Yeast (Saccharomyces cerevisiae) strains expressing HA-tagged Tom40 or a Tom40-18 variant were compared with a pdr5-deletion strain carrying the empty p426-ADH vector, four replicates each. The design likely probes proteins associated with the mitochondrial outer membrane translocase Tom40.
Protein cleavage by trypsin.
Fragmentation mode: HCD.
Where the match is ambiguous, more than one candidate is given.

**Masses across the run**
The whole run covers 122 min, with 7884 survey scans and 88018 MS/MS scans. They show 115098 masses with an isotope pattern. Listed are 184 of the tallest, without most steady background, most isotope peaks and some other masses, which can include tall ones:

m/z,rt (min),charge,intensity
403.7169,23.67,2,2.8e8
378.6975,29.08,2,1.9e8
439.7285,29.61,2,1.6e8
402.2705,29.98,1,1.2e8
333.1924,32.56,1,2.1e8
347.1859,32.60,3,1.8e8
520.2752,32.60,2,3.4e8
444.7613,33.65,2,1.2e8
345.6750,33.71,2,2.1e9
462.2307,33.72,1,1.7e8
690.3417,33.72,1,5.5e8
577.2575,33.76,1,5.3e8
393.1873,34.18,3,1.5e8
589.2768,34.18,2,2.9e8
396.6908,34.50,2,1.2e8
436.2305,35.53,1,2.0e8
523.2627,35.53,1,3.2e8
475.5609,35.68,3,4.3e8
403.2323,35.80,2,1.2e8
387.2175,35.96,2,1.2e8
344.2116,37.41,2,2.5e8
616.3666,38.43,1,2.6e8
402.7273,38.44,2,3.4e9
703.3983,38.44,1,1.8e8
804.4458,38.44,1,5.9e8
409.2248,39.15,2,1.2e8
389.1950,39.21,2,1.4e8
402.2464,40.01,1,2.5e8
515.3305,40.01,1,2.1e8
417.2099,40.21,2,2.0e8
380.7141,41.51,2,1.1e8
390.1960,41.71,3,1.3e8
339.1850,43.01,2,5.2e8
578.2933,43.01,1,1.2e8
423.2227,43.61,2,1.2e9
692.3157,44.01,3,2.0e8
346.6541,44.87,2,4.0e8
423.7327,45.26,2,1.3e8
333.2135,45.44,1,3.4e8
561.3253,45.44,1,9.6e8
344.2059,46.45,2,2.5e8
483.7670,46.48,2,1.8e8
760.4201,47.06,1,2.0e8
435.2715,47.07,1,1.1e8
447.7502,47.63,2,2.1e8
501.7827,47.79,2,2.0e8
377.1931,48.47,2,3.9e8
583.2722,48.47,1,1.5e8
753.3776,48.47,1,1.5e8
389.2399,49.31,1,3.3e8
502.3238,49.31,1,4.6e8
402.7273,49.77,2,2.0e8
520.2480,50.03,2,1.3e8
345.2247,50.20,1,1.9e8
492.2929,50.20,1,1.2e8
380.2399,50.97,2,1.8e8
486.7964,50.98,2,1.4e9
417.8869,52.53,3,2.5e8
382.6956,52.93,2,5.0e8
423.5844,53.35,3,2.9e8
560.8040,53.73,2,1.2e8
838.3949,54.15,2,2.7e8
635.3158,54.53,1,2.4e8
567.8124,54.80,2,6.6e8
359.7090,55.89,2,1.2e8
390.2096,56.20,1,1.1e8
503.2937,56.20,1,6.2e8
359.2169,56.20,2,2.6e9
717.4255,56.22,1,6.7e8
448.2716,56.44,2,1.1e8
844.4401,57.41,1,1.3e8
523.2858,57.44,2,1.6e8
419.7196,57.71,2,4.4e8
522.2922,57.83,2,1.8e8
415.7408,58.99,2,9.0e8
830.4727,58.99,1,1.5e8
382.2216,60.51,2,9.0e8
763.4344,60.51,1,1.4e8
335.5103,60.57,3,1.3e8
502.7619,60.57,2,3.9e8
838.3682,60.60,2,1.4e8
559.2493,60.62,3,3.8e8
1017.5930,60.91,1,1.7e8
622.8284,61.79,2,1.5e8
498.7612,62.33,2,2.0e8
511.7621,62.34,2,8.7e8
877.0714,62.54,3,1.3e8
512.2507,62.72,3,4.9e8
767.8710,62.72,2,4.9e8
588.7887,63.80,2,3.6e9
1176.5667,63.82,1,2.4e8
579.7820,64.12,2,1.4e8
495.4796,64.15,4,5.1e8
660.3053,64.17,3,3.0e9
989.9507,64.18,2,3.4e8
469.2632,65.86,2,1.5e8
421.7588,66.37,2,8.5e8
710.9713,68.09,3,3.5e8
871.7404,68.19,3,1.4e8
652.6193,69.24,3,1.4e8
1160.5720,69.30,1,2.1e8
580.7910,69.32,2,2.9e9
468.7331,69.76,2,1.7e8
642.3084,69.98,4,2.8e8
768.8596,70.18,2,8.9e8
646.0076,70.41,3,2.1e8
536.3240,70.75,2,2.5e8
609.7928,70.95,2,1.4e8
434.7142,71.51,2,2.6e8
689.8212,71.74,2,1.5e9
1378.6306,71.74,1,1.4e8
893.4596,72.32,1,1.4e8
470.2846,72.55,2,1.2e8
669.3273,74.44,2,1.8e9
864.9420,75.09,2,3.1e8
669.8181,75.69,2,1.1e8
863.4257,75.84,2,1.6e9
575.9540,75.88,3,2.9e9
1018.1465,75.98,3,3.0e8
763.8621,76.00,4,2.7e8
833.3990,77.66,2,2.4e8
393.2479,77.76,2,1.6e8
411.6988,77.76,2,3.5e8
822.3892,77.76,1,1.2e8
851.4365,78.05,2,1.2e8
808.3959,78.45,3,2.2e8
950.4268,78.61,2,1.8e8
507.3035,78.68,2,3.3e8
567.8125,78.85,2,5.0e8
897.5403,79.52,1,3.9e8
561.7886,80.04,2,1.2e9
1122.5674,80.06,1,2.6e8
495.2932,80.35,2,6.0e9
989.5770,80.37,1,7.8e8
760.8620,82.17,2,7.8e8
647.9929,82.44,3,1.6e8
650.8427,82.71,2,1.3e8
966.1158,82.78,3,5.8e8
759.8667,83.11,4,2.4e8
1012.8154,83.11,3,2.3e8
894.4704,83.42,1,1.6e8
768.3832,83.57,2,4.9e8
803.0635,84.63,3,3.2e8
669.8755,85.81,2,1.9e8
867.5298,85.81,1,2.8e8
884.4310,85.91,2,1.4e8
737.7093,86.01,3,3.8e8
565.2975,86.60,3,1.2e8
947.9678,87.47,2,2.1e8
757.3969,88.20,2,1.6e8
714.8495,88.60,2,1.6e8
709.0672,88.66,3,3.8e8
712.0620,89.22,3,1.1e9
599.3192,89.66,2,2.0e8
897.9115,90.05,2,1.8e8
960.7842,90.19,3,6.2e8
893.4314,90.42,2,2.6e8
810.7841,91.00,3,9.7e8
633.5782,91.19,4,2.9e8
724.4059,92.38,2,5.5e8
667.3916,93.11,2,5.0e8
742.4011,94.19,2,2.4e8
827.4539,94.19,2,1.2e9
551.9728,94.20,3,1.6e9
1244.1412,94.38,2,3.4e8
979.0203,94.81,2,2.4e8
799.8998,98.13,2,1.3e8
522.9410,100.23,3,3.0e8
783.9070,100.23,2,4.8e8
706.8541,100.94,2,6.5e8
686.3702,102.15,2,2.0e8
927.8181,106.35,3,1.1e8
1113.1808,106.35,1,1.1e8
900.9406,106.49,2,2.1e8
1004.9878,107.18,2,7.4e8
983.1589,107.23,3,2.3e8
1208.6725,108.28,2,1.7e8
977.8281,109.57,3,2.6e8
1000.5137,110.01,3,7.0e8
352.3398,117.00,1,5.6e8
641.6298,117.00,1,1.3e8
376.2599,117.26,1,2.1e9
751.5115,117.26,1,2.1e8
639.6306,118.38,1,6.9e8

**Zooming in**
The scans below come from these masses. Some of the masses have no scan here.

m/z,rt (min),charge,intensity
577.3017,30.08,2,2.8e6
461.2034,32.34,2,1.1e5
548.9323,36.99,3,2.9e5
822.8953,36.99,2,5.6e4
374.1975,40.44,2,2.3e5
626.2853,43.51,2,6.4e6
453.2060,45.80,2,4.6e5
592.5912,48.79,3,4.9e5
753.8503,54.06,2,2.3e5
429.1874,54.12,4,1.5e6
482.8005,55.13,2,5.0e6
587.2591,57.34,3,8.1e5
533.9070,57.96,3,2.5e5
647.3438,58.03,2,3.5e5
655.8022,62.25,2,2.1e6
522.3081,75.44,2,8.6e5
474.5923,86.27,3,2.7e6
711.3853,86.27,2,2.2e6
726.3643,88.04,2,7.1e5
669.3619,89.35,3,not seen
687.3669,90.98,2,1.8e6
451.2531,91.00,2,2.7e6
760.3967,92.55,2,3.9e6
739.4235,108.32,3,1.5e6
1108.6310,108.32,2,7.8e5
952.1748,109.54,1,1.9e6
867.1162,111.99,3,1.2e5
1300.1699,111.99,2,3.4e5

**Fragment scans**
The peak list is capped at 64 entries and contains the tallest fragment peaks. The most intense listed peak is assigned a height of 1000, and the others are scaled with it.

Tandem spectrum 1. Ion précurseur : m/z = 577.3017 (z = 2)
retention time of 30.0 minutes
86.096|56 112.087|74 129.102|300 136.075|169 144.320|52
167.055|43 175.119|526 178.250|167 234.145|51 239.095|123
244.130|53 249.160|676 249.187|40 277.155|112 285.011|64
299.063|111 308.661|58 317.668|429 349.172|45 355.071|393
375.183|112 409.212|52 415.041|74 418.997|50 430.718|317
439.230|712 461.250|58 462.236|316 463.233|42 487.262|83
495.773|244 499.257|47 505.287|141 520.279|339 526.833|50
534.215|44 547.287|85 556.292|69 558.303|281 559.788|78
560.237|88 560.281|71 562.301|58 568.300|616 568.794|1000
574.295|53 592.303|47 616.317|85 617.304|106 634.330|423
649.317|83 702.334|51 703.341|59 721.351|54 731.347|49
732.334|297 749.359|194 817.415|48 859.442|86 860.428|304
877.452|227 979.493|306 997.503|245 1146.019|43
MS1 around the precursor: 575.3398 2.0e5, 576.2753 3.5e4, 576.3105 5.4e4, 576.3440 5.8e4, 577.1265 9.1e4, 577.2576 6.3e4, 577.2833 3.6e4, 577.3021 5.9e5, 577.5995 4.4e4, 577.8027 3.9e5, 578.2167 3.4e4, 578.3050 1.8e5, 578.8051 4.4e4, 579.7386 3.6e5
Best hit: YIKDESSRR (near certain, 99%)
Labelled peaks: 568.79 (prec-NH3++), 439.23 (y(7)++), 249.16 (a(2)), 568.30 (prec-H2O++), 175.12 (y(1)), 317.67 (y(5)++), 634.33 (y(5)), 520.28 (b(4)), 430.72 (y(7)-NH3++), 979.49 (b(8)), 860.43 (y(7)-NH3), 732.33 (y(6)-NH3), 495.77 (y(8)++), 877.45 (y(7)), 749.36 (y(6)), 136.08 (immonium Y), 505.29 (y(4)), 375.18 (y(6)++), 277.16 (b(2)), 617.30 (y(5)-NH3), 859.44 (y(7)-H2O), 616.32 (y(5)-H2O), 487.26 (y(8)-NH3++), 649.32 (b(5)), 112.09 (immonium R-NH3), 308.66 (y(5)-H2O++), 86.10 (immonium L/I), 244.13 (int KD), 731.35 (y(6)-H2O)

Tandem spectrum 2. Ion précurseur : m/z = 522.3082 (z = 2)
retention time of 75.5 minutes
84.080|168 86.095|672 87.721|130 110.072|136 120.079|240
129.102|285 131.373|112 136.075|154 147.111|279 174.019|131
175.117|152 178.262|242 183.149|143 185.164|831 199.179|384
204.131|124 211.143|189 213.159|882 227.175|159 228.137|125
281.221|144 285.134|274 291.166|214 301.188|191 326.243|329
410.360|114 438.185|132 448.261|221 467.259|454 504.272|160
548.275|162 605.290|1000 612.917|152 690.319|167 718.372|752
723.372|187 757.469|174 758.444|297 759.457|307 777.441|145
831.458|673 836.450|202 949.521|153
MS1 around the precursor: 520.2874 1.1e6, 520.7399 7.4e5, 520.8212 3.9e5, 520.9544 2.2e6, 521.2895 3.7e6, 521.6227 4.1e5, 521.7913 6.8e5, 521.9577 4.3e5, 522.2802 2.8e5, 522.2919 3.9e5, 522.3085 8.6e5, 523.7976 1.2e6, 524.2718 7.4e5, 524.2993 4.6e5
Best hit: VLLLGAGESGK (near certain, 99%)
Labelled peaks: 605.29 (y(7)), 213.16 (b(2)), 185.16 (a(2)), 718.37 (y(8)), 831.46 (y(9)), 86.10 (immonium L/I), 199.18 (int LL-CO), 326.24 (b(3)), 129.10 (y(1)-H2O), 147.11 (y(1)), 291.17 (y(3)), 84.08 (immonium K-NH3), 548.28 (y(6)), 227.18 (int LL), 204.13 (y(2))

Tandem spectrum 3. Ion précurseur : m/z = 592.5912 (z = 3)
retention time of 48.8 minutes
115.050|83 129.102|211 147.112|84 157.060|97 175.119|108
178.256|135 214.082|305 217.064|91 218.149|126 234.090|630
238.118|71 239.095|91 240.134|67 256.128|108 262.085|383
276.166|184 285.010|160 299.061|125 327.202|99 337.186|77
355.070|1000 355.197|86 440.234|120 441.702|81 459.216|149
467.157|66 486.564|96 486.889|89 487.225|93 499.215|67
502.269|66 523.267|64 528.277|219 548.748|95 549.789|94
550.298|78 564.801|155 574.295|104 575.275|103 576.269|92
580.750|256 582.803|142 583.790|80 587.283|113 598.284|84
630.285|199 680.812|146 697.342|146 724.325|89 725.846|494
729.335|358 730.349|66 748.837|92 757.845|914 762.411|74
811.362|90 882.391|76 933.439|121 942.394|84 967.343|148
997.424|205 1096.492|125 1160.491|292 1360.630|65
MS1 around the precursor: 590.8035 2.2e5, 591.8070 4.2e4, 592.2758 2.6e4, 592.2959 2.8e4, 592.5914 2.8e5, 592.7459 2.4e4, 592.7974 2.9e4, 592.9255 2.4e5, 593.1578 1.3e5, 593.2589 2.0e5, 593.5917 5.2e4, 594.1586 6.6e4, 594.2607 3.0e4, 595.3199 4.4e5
Best hit: SC[+71.0371]GPTVYDASHM[+15.9949]GHAR (very likely, 90%)
Labelled peaks: 757.85 (y(14)++), 234.09 (a(2)), 725.85 (y(14)-CH4SO++), 262.09 (b(2)), 729.34 (y(13)++), 1160.49 (y(10)), 580.75 (y(10)++), 997.42 (y(9)), 630.29 (y(11)++), 680.81 (y(12)++), 1096.49 (y(10)-CH4SO), 440.23 (y(4)), 587.28 (y(5)), 175.12 (y(1)), 256.13 (int GPT), 548.75 (y(10)-CH4SO++), 748.84 (y(14)-H2O++), 576.27 (int PTVYD), 811.36 (y(7)), 724.33 (y(6)), 355.20 (int GPTV), 598.28 (y(11)-CH4SO++), 441.70 (y(8)++), 882.39 (y(8)), 238.12 (int GPT-H2O), 499.22 (y(9)++), 1360.63 (y(12))

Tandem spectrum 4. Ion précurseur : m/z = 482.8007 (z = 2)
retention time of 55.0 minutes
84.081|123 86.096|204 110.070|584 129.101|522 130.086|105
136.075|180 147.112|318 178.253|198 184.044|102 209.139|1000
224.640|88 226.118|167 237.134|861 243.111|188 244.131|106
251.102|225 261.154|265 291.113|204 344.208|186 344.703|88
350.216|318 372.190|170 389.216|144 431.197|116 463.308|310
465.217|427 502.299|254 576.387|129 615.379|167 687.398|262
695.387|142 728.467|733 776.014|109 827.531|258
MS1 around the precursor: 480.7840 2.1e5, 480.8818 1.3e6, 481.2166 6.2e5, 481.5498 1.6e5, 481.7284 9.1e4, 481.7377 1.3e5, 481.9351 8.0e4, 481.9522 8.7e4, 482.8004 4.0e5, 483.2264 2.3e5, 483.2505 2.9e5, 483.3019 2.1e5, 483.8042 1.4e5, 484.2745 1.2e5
Best hit: HVIILQNK (near certain, 99%)
Labelled peaks: 209.14 (a(2)), 237.13 (b(2)), 728.47 (y(6)), 110.07 (immonium H), 129.10 (y(1)-H2O), 350.22 (b(3)), 147.11 (y(1)), 463.31 (b(4)), 261.15 (y(2)), 827.53 (y(7)), 502.30 (y(4)), 86.10 (immonium L/I), 243.11 (int QN), 344.21 (b(6)-NH3++), 372.19 (y(3)-NH3), 615.38 (y(5)), 389.22 (y(3)), 576.39 (b(5)), 84.08 (immonium K-NH3), 244.13 (y(2)-NH3), 130.09 (y(1)-NH3)

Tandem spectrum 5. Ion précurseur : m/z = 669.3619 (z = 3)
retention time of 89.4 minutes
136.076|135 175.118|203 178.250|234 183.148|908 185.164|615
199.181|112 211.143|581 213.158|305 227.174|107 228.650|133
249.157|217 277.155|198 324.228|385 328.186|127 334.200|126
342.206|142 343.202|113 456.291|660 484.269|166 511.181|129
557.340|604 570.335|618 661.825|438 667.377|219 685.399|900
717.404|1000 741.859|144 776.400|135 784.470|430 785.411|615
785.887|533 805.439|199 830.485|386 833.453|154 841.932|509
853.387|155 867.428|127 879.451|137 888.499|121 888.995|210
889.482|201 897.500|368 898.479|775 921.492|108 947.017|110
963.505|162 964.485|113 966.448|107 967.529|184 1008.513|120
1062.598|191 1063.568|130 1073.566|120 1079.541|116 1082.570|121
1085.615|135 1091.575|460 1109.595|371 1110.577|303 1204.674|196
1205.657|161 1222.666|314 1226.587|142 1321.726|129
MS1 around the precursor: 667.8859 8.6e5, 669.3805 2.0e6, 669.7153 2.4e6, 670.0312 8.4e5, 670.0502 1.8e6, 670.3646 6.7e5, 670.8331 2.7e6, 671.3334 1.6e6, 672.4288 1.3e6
Best hit: PILISAAEEDHIFPANLR (near certain, 99%)
Labelled peaks: 717.40 (y(6)), 183.15 (a(2)), 898.48 (y(16)++), 570.34 (y(5)), 211.14 (b(2)), 841.93 (y(15)++), 661.83 (y(11)-H2O++), 830.49 (y(7)), 324.23 (b(3)), 175.12 (y(1)), 277.16 (y(5)-NH3++), 967.53 (y(8)), 484.27 (y(8)++), 741.86 (y(13)++), 1082.57 (y(9))

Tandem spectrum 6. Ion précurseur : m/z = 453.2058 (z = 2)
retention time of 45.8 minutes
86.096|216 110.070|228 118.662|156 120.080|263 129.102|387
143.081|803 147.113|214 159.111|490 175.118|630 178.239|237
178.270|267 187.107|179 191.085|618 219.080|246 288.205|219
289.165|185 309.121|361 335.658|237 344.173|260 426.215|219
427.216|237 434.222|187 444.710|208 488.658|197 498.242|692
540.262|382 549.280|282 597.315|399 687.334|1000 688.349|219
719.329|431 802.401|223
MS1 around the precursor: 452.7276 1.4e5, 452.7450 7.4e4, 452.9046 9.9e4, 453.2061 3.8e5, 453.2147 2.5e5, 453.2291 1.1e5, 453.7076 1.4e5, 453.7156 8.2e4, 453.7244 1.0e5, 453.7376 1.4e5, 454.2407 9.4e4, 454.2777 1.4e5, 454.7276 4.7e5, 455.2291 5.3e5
Best hit: SMFNHNR (near certain, 98%)
Labelled peaks: 687.33 (y(5)), 175.12 (y(1)), 191.09 (a(2)), 540.26 (y(4)), 120.08 (immonium F), 344.17 (y(5)++), 219.08 (b(2)), 335.66 (y(5)-NH3++), 110.07 (immonium H), 426.22 (y(3)), 289.17 (y(2))

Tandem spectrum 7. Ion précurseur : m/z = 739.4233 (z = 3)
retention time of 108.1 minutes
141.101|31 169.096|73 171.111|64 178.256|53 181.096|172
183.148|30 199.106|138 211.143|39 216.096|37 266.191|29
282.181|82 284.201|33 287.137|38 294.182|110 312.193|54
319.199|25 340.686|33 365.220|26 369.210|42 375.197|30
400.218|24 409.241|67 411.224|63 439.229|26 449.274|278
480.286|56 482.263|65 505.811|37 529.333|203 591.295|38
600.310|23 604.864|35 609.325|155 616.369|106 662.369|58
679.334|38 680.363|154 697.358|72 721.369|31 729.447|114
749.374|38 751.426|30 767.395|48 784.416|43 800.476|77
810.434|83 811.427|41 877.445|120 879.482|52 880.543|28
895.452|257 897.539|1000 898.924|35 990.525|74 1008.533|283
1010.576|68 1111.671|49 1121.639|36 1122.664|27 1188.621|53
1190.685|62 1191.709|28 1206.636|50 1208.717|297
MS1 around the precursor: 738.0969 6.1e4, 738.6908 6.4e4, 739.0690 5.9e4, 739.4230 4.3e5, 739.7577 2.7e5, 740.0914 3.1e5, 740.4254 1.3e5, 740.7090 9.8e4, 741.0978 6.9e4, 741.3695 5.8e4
Best hit: PTPLAEASQIPTIPALSPLTAK (near certain, 98%)
Labelled peaks: 897.54 (y(9)), 1208.72 (y(12)), 1008.53 (b(10)), 449.27 (y(9)++), 895.45 (b(9)), 529.33 (y(5)), 181.10 (b(2)-H2O), 609.33 (b(6)), 680.36 (b(7)), 199.11 (b(2)), 877.45 (b(9)-H2O), 729.45 (y(7)), 294.18 (int TPL-H2O), 616.37 (y(6)), 282.18 (int PLA), 800.48 (y(8)), 990.53 (b(10)-H2O), 169.10 (int PA), 409.24 (b(4)), 482.26 (int PLAEA), 171.11 (a(2)), 411.22 (int PLAE), 480.29 (b(5)), 312.19 (int TPL), 1188.62 (b(12)-H2O), 1206.64 (b(12)), 1111.67 (y(11)), 767.40 (b(8)), 211.14 (int PL), 287.14 (int ASQ), 749.37 (b(8)-H2O), 505.81 (y(10)++), 216.10 (int SQ), 604.86 (y(12)++), 141.10 (int PA-CO), 183.15 (int PL-CO), 1191.71 (y(12)-NH3), 319.20 (y(3)), 400.22 (int ASQI)

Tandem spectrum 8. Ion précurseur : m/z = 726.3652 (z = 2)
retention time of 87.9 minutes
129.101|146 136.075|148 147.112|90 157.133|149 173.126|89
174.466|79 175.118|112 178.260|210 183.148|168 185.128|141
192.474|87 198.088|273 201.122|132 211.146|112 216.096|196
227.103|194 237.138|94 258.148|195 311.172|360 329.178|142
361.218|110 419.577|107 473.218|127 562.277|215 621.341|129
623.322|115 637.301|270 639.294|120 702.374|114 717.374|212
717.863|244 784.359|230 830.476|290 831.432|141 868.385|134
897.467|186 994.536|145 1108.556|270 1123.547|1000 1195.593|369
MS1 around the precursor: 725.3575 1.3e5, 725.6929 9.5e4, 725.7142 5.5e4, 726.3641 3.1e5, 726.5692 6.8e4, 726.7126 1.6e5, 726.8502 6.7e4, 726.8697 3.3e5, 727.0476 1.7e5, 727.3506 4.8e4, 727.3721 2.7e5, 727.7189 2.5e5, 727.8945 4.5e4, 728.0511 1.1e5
Best hit: QSIPELFSGAC[+71.0371]TK (very likely, 90%)
Labelled peaks: 1123.55 (y(10)), 311.17 (b(3)-H2O), 198.09 (b(2)-H2O), 637.30 (y(6)), 717.86 (prec-NH3++), 784.36 (y(7)), 562.28 (y(10)++), 216.10 (b(2)), 227.10 (int PE), 897.47 (y(8)), 129.10 (y(1)-H2O), 329.18 (b(3)), 201.12 (int SI), 147.11 (y(1)), 173.13 (int SI-CO)

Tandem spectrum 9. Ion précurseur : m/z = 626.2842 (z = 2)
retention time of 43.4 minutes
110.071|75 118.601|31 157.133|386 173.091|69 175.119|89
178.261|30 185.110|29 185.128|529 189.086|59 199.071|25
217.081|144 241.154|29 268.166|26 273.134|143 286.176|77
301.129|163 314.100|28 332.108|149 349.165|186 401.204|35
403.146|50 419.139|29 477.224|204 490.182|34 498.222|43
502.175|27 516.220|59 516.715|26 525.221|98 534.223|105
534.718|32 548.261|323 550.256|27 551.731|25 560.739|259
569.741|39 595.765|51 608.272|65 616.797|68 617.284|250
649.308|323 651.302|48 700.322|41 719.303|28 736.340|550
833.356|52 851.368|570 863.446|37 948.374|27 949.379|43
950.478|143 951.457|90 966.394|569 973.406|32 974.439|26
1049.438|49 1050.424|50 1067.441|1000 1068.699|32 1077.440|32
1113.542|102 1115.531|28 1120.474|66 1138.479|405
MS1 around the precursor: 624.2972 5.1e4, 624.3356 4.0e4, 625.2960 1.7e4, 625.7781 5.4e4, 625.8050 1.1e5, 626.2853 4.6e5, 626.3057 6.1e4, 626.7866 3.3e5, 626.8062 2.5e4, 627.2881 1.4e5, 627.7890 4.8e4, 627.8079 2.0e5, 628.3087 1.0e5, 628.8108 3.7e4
Best hit: IATDDSTAQC[+71.0371]R (very likely, 90%)
Labelled peaks: 1067.44 (y(9)), 851.37 (y(7)), 966.39 (y(8)), 736.34 (y(6)), 185.13 (b(2)), 1138.48 (y(10)), 157.13 (a(2)), 649.31 (y(5)), 548.26 (y(4)), 560.74 (y(10)-H2O++), 617.28 (prec-H2O++), 477.22 (y(3)), 349.17 (y(2)), 332.11 (int TDD), 217.08 (int TD), 534.22 (y(9)++), 525.22 (y(9)-H2O++), 175.12 (y(1)), 286.18 (b(3)), 173.09 (int AT), 1120.47 (y(10)-H2O), 189.09 (int ST), 833.36 (y(7)-H2O), 403.15 (int ATDD), 1050.42 (y(9)-NH3), 1049.44 (y(9)-H2O), 498.22 (b(5)-H2O), 569.74 (y(10)++), 401.20 (b(4)), 419.14 (int TDDS), 314.10 (int TDD-H2O), 948.37 (y(8)-H2O), 268.17 (b(3)-H2O), 199.07 (int TD-H2O)

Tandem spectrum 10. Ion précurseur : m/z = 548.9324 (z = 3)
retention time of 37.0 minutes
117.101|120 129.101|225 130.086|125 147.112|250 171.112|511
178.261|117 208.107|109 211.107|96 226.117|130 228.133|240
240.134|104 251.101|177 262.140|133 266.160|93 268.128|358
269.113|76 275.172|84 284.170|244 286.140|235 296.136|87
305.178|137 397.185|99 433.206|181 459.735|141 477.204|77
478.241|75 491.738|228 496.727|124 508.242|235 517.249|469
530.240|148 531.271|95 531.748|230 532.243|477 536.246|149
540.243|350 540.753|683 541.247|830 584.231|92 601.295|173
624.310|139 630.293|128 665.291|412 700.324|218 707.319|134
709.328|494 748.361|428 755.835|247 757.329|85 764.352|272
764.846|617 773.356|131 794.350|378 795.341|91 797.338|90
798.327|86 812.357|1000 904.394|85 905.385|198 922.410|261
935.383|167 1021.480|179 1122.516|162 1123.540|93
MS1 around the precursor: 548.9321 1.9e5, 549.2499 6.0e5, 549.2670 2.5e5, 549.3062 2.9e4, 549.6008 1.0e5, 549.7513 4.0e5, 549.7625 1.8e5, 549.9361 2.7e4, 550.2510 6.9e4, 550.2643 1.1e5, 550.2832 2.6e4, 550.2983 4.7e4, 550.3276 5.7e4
Best hit: VQGTHTVQSSTQEDK (near certain, 99%)
Labelled peaks: 764.85 (y(14)-NH3++), 709.33 (y(13)++), 794.35 (y(7)), 268.13 (b(3)-NH3), 764.35 (y(14)-H2O++), 922.41 (y(8)), 147.11 (y(1)), 228.13 (b(2)), 129.10 (y(1)-H2O), 700.32 (y(13)-H2O++), 905.39 (y(8)-NH3), 1021.48 (y(9)), 1122.52 (y(10)), 624.31 (b(6)), 707.32 (y(6)), 262.14 (y(2)), 773.36 (y(14)++), 630.29 (y(11)++), 130.09 (y(1)-NH3), 211.11 (b(2)-NH3), 296.14 (int GTH), 904.39 (y(8)-H2O)

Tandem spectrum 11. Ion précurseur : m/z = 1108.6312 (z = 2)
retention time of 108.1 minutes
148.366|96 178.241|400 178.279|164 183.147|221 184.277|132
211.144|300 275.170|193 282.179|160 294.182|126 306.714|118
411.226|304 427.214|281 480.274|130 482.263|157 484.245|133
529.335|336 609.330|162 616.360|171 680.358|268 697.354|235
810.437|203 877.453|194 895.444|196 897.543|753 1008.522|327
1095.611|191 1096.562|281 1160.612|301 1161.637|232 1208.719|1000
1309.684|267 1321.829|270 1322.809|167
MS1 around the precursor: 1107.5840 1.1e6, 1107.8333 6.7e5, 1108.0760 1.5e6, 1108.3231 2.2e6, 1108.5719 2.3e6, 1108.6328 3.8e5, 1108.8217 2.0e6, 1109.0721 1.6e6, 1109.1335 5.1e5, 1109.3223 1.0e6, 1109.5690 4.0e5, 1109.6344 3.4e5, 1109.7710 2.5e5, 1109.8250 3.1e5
Same neutral mass as scan 7, in a different charge state and at about the same time. The peaks in common include scan 7's b(6), b(7), b(9), b(10), y(5), y(6), y(9) and y(12).
Best hit: PTPLAEASQIPTIPALSPLTAK (very likely, 90%)
Labelled peaks: 1208.72 (y(12)), 897.54 (y(9)), 529.34 (y(5)), 1008.52 (b(10)), 211.14 (int PL), 1321.83 (y(13)), 680.36 (b(7)), 183.15 (int PL-CO), 895.44 (b(9)), 877.45 (b(9)-H2O), 616.36 (y(6)), 609.33 (b(6)), 282.18 (int PLA), 482.26 (int PLAEA), 480.27 (b(5))

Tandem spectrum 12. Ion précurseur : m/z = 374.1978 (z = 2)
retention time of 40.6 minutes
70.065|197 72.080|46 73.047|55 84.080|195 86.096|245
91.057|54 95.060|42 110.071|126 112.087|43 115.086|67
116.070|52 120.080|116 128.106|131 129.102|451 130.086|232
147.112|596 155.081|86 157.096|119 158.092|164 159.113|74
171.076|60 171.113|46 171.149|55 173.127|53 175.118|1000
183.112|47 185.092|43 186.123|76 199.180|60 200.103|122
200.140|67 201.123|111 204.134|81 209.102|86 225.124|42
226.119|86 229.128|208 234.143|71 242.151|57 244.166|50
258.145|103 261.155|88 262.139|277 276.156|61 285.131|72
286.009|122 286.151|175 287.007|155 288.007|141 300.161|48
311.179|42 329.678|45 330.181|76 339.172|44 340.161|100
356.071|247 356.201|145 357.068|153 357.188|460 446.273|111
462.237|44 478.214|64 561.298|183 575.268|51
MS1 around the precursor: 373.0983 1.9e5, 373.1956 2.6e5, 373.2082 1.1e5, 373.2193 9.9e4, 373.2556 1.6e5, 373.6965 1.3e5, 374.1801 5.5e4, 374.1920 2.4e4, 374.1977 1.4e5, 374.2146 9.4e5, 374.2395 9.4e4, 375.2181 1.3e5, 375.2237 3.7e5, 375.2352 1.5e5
Best hit: not identified

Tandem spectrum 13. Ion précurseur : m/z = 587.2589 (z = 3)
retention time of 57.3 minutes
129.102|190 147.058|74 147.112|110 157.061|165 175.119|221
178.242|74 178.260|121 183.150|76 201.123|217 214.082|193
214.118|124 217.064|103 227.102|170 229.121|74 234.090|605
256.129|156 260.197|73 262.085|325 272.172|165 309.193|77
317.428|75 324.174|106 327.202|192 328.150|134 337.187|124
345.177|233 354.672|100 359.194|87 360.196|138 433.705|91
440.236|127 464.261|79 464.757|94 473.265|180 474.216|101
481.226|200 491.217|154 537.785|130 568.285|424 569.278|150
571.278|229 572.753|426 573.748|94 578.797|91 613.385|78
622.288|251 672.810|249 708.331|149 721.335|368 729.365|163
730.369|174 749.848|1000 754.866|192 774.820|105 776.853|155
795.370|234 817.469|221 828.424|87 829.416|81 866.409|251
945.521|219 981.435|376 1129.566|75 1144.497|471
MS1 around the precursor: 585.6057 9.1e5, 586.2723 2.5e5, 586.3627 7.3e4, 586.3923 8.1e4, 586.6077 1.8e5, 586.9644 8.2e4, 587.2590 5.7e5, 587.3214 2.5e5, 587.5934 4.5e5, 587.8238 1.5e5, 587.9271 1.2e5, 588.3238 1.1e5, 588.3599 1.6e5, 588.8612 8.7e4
Relative to scan 3, the neutral mass is about 16.00 Da lighter. Shared peaks include that scan's b(2), y(1) and y(4). Moved by the same mass, divided by the ion's charge: that scan's y(5) to 571.28, y(6) to 708.33, y(7) to 795.37, y(8) to 866.41, y(8)++ to 433.71.
Best hit: SC[+71.0371]GPTVYDASHMGHAR (very likely, 90%)
Labelled peaks: 749.85 (y(14)++), 234.09 (a(2)), 1144.50 (y(10)), 572.75 (y(10)++), 981.44 (y(9)), 721.34 (y(13)++), 262.09 (b(2)), 622.29 (y(11)++), 866.41 (y(8)), 672.81 (y(12)++), 795.37 (y(7)), 571.28 (y(5)), 175.12 (y(1)), 201.12 (int TV), 481.23 (y(13)+++), 256.13 (int GPT), 491.22 (y(9)++), 708.33 (y(6)), 440.24 (y(4)), 354.67 (y(6)++), 433.71 (y(8)++)

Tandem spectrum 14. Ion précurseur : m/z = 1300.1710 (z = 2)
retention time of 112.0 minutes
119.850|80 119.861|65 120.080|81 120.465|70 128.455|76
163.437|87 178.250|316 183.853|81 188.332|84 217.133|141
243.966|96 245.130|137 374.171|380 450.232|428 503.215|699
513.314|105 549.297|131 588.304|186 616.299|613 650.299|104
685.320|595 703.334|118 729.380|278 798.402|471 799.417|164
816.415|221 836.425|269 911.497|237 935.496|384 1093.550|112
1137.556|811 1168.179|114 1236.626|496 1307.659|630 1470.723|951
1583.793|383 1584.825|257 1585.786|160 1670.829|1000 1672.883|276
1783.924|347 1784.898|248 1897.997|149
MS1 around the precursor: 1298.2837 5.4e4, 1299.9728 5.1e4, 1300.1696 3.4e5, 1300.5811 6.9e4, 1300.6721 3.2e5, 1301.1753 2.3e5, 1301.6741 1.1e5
Best hit: SIPFEELISLYAVSDVC[+71.0371]LVSSTR (very likely, 90%)
Labelled peaks: 1670.83 (y(15)), 1470.72 (y(13)), 1137.56 (y(10)), 503.22 (int PFEE), 1307.66 (y(12)), 616.30 (int PFEEL), 685.32 (b(6)-H2O), 1236.63 (y(11)), 798.40 (b(7)-H2O), 450.23 (y(4)), 935.50 (y(8)), 1583.79 (y(14)), 374.17 (int PFE), 1783.92 (y(16)), 729.38 (int PFEELI), 836.43 (y(7)), 911.50 (b(8)-H2O), 816.42 (b(7)), 217.13 (int PF-CO), 245.13 (int PF), 549.30 (y(5)), 703.33 (b(6)), 120.08 (immonium F)

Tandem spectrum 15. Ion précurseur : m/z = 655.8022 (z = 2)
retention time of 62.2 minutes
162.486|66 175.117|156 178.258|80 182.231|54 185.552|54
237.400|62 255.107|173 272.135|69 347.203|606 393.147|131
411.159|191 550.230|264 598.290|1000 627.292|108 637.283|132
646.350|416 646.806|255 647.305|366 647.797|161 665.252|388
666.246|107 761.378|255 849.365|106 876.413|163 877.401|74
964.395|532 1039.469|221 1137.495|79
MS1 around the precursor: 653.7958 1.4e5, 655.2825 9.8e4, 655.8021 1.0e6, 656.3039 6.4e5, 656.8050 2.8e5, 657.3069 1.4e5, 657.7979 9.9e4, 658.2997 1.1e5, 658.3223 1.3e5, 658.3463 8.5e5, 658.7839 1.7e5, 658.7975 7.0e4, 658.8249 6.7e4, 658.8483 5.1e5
Best hit: RDYDDMSPRR (very likely, 95%)
Labelled peaks: 646.35 (y(5)), 665.25 (b(5)), 647.31 (prec-H2O++ M+1), 550.23 (b(4)), 761.38 (y(6)), 646.81 (prec-H2O++), 1039.47 (y(8)), 255.11 (b(2)-NH3), 876.41 (y(7)), 175.12 (y(1)), 272.14 (b(2))

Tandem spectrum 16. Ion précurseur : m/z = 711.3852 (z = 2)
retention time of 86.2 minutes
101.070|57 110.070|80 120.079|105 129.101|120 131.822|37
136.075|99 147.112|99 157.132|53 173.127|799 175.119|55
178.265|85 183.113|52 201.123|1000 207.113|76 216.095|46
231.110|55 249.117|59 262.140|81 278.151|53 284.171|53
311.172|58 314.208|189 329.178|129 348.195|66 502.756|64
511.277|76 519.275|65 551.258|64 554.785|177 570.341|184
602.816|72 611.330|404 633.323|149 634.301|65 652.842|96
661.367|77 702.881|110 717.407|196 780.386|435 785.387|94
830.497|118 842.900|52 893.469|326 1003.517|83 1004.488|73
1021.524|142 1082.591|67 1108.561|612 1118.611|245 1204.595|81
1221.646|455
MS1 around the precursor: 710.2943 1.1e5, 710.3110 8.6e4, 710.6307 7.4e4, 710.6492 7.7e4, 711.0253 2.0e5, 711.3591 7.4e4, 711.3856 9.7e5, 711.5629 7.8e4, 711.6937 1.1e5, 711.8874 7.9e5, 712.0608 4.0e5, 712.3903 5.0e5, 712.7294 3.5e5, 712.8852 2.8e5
Best hit: TVLSQIFNEKDK (near certain, 99%)
Labelled peaks: 201.12 (b(2)), 173.13 (a(2)), 1108.56 (y(9)), 1221.65 (y(10)), 780.39 (y(6)), 611.33 (y(10)++), 893.47 (y(7)), 314.21 (b(3)), 554.79 (y(9)++), 633.32 (y(5)), 1021.52 (y(8)), 129.10 (y(1)-H2O), 702.88 (prec-NH3++), 120.08 (immonium F), 147.11 (y(1)), 1003.52 (y(8)-H2O), 262.14 (y(2)), 1004.49 (y(8)-NH3), 602.82 (y(10)-NH3++), 519.28 (y(4)), 502.76 (y(8)-NH3++), 101.07 (immonium Q), 183.11 (b(2)-H2O)

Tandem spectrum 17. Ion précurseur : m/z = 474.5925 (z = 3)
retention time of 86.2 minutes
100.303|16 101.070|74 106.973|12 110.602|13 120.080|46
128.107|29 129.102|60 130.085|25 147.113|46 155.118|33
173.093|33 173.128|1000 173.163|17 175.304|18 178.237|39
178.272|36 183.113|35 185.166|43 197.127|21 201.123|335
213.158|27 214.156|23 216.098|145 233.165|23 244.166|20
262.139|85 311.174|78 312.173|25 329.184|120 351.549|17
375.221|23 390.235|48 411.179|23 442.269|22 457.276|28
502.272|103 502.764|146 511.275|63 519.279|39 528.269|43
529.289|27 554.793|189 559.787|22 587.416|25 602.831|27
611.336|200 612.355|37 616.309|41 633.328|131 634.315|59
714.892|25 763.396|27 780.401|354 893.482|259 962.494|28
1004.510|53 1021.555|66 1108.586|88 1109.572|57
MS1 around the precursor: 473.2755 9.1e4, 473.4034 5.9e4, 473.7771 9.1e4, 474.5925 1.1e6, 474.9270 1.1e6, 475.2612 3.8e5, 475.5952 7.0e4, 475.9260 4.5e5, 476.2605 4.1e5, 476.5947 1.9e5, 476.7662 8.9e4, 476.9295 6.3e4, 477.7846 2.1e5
Same neutral mass as scan 16, in a different charge state and at about the same time. Recurring here: scan 16's y(2), y(4), y(5), y(6), y(7), y(9), y(9)++ and y(10)++.
Best hit: TVLSQIFNEKDK (near certain, 99%)
Labelled peaks: 173.13 (a(2)), 780.40 (y(6)), 201.12 (b(2)), 893.48 (y(7)), 611.34 (y(10)++), 554.79 (y(9)++), 502.76 (y(8)-NH3++), 216.10 (int SQ), 633.33 (y(5)), 329.18 (int LSQ), 502.27 (y(8)-H2O++), 1108.59 (y(9)), 262.14 (y(2)), 311.17 (int LSQ-H2O), 1021.56 (y(8)), 511.28 (y(8)++), 129.10 (y(1)-H2O), 1004.51 (y(8)-NH3), 390.24 (y(3)), 147.11 (y(1)), 120.08 (immonium F), 616.31 (y(5)-NH3), 519.28 (y(4)), 183.11 (b(2)-H2O), 529.29 (b(5)), 130.09 (y(1)-NH3), 442.27 (int LSQI)

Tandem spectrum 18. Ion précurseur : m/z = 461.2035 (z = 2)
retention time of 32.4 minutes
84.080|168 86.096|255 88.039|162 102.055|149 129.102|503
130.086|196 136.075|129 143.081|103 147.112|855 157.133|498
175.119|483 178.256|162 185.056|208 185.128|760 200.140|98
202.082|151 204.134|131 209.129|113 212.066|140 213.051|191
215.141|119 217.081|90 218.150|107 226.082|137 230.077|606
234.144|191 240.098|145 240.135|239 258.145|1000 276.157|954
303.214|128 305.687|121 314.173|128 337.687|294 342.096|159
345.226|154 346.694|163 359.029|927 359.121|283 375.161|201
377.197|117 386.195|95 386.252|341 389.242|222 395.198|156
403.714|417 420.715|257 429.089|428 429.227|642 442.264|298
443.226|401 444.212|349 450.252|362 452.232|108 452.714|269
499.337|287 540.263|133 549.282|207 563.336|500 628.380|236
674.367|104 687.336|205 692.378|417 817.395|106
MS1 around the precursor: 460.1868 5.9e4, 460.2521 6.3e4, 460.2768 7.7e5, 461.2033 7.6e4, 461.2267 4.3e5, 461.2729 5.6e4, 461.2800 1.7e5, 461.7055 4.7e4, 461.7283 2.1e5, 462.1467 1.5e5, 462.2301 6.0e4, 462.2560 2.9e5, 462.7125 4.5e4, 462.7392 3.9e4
Against scan 6, the neutral mass is about 16.00 Da heavier. Recurring here: that scan's y(1), y(4) and y(5).
Best hit: SM[Oxidation]FNHNR (very likely, 90%)
Labelled peaks: 175.12 (y(1)), 687.34 (y(5)), 540.26 (y(4))

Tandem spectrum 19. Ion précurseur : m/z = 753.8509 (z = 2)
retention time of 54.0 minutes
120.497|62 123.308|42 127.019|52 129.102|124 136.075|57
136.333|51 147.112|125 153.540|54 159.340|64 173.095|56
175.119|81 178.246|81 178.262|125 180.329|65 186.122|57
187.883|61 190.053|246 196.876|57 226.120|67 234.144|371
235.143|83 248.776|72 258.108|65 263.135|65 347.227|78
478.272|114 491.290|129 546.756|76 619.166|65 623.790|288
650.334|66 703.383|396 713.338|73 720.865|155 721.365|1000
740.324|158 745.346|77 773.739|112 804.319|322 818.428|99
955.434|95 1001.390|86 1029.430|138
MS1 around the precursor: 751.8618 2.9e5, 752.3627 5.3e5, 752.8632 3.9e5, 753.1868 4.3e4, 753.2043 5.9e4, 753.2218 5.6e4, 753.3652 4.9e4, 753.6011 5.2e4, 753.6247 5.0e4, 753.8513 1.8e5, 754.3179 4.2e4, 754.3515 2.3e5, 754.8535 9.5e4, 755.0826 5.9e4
Best hit: [Acetyl]-M[Oxidation]EQNKDPQMISK (near certain, 99%)
Labelled peaks: 703.38 (y(6)), 234.14 (y(2)), 804.32 (b(6)), 190.05 (b(1)), 740.32 (b(6)-CH4SO), 1029.43 (b(8)), 147.11 (y(1)), 129.10 (y(1)-H2O), 478.27 (y(4)), 347.23 (y(3))

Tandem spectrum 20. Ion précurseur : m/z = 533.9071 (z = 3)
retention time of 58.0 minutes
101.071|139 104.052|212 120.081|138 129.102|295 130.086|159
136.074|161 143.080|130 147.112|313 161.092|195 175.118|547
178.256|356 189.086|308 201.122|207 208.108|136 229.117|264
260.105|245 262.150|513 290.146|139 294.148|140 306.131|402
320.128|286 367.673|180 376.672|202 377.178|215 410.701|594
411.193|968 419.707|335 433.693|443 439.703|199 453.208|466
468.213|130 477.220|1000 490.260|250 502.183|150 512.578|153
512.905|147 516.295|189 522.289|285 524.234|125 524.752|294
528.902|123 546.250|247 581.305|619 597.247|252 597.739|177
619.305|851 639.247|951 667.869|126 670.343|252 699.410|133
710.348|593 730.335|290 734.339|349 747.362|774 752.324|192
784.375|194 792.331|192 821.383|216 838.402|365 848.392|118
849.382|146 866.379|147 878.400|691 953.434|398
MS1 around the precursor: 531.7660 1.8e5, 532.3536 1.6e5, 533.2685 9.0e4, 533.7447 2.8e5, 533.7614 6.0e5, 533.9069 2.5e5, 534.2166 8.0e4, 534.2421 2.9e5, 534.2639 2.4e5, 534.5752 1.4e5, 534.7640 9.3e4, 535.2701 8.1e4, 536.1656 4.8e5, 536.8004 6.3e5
Best hit: DDRDHINPDDLM[Oxidation]K (near certain, 99%)
Labelled peaks: 639.25 (b(5)), 433.69 (b(7)++), 734.34 (y(6)), 147.11 (y(1)), 129.10 (y(1)-H2O), 320.13 (b(5)++), 597.25 (b(10)++), 670.34 (y(6)-CH4SO), 104.05 (immonium M), 376.67 (b(6)++), 752.32 (b(6)), 367.67 (y(6)++), 130.09 (y(1)-NH3), 512.58 (prec-CH4SO+++), 502.18 (b(4)), 866.38 (b(7)), 294.15 (y(2)), 848.39 (y(7))

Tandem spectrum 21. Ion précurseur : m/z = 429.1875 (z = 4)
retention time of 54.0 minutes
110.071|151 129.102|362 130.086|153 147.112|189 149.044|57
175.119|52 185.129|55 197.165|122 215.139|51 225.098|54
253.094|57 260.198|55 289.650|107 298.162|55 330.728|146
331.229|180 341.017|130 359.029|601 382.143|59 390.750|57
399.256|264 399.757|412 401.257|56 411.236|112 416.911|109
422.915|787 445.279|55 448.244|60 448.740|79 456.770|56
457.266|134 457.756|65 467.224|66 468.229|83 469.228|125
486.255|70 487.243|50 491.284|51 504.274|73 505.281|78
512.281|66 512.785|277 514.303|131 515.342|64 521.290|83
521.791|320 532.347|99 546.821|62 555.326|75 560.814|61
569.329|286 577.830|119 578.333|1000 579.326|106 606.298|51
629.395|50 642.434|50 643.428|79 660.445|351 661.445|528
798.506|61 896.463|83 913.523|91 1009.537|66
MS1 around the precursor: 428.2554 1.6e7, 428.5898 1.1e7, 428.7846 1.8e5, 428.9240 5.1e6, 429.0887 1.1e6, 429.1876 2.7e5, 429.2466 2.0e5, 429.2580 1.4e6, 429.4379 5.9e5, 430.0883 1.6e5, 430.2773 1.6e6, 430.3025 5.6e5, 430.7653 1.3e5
Best hit: no confident match

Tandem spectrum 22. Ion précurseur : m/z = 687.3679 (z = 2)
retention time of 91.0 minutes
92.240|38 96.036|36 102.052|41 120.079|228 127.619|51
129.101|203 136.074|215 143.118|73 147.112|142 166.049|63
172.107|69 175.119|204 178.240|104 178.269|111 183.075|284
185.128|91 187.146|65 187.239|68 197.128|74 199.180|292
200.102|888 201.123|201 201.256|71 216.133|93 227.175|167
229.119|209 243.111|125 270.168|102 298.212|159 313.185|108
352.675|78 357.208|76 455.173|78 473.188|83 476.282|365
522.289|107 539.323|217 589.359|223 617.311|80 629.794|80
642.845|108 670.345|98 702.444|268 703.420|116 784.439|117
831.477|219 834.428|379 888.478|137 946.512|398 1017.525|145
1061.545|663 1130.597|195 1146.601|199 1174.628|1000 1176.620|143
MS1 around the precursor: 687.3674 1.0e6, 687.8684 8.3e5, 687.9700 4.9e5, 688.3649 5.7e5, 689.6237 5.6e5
Best hit: AQLDDELISTIR (near certain, 99%)
Labelled peaks: 1174.63 (y(10)), 200.10 (b(2)), 1061.55 (y(9)), 946.51 (y(8)), 476.28 (y(4)), 199.18 (int LI-CO), 183.08 (b(2)-NH3), 702.44 (y(6)), 589.36 (y(5)), 831.48 (y(7)), 229.12 (int LD), 175.12 (y(1)), 201.12 (int IS), 227.18 (int LI), 642.85 (y(11)-H2O++), 313.19 (b(3)), 473.19 (int LDDE), 172.11 (a(2))

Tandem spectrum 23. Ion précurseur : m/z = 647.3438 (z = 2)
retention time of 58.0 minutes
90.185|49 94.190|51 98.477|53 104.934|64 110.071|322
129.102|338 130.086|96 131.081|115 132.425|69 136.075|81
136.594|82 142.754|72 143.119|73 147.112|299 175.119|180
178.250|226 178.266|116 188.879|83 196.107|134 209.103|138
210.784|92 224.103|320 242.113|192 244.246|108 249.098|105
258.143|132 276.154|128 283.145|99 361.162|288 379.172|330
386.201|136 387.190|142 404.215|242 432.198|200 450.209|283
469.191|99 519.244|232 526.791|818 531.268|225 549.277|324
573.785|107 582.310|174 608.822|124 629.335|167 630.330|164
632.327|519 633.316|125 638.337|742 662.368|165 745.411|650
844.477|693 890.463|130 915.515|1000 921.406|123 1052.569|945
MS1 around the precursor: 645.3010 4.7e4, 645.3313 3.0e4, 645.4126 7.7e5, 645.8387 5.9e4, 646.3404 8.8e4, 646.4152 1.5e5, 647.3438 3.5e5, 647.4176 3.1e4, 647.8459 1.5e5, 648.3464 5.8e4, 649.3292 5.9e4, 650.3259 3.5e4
Best hit: [Acetyl]-AQHAVILDQEK (likely, 80%) or something unlisted (long shot, 20%)
Labelled peaks: 915.52 (y(8)), 1052.57 (y(9)), 526.79 (y(9)++), 638.34 (prec-H2O++), 844.48 (y(7)), 745.41 (y(6)), 632.33 (y(5)), 129.10 (y(1)-H2O), 379.17 (b(3)), 549.28 (b(5)), 110.07 (immonium H), 224.10 (b(2)-H2O), 147.11 (y(1)), 361.16 (b(3)-H2O), 450.21 (b(4)), 404.22 (y(3)), 519.24 (y(4)), 531.27 (b(5)-H2O), 432.20 (b(4)-H2O), 242.11 (b(2)), 582.31 (y(10)-NH3++), 662.37 (b(6)), 387.19 (y(3)-NH3), 209.10 (int HA), 386.20 (y(3)-H2O), 258.14 (y(2)-H2O), 890.46 (b(8)), 276.15 (y(2)), 130.09 (y(1)-NH3)

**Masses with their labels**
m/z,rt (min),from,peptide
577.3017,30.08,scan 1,YIKDESSRR
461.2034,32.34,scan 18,SM[Oxidation]FNHNR
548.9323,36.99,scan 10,VQGTHTVQSSTQEDK
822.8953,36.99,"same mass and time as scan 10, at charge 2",VQGTHTVQSSTQEDK
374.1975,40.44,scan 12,unlabelled
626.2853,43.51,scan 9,IATDDSTAQC[+71.0371]R
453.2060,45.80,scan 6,SMFNHNR
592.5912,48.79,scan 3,SC[+71.0371]GPTVYDASHM[+15.9949]GHAR
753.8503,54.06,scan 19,[Acetyl]-M[Oxidation]EQNKDPQMISK
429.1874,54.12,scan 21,unlabelled
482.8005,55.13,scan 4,HVIILQNK
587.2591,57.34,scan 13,SC[+71.0371]GPTVYDASHMGHAR
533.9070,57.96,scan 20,DDRDHINPDDLM[Oxidation]K
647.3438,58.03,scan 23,[Acetyl]-AQHAVILDQEK (uncertain)
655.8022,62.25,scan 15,RDYDDMSPRR
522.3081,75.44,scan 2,VLLLGAGESGK
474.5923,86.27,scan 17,TVLSQIFNEKDK
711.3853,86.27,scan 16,TVLSQIFNEKDK
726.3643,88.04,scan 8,QSIPELFSGAC[+71.0371]TK
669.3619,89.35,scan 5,PILISAAEEDHIFPANLR
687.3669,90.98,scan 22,AQLDDELISTIR
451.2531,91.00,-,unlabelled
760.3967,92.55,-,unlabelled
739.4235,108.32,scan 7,PTPLAEASQIPTIPALSPLTAK
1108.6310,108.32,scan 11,PTPLAEASQIPTIPALSPLTAK
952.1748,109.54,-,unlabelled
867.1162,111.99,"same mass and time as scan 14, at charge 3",SIPFEELISLYAVSDVC[+71.0371]LVSSTR
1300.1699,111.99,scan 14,SIPFEELISLYAVSDVC[+71.0371]LVSSTR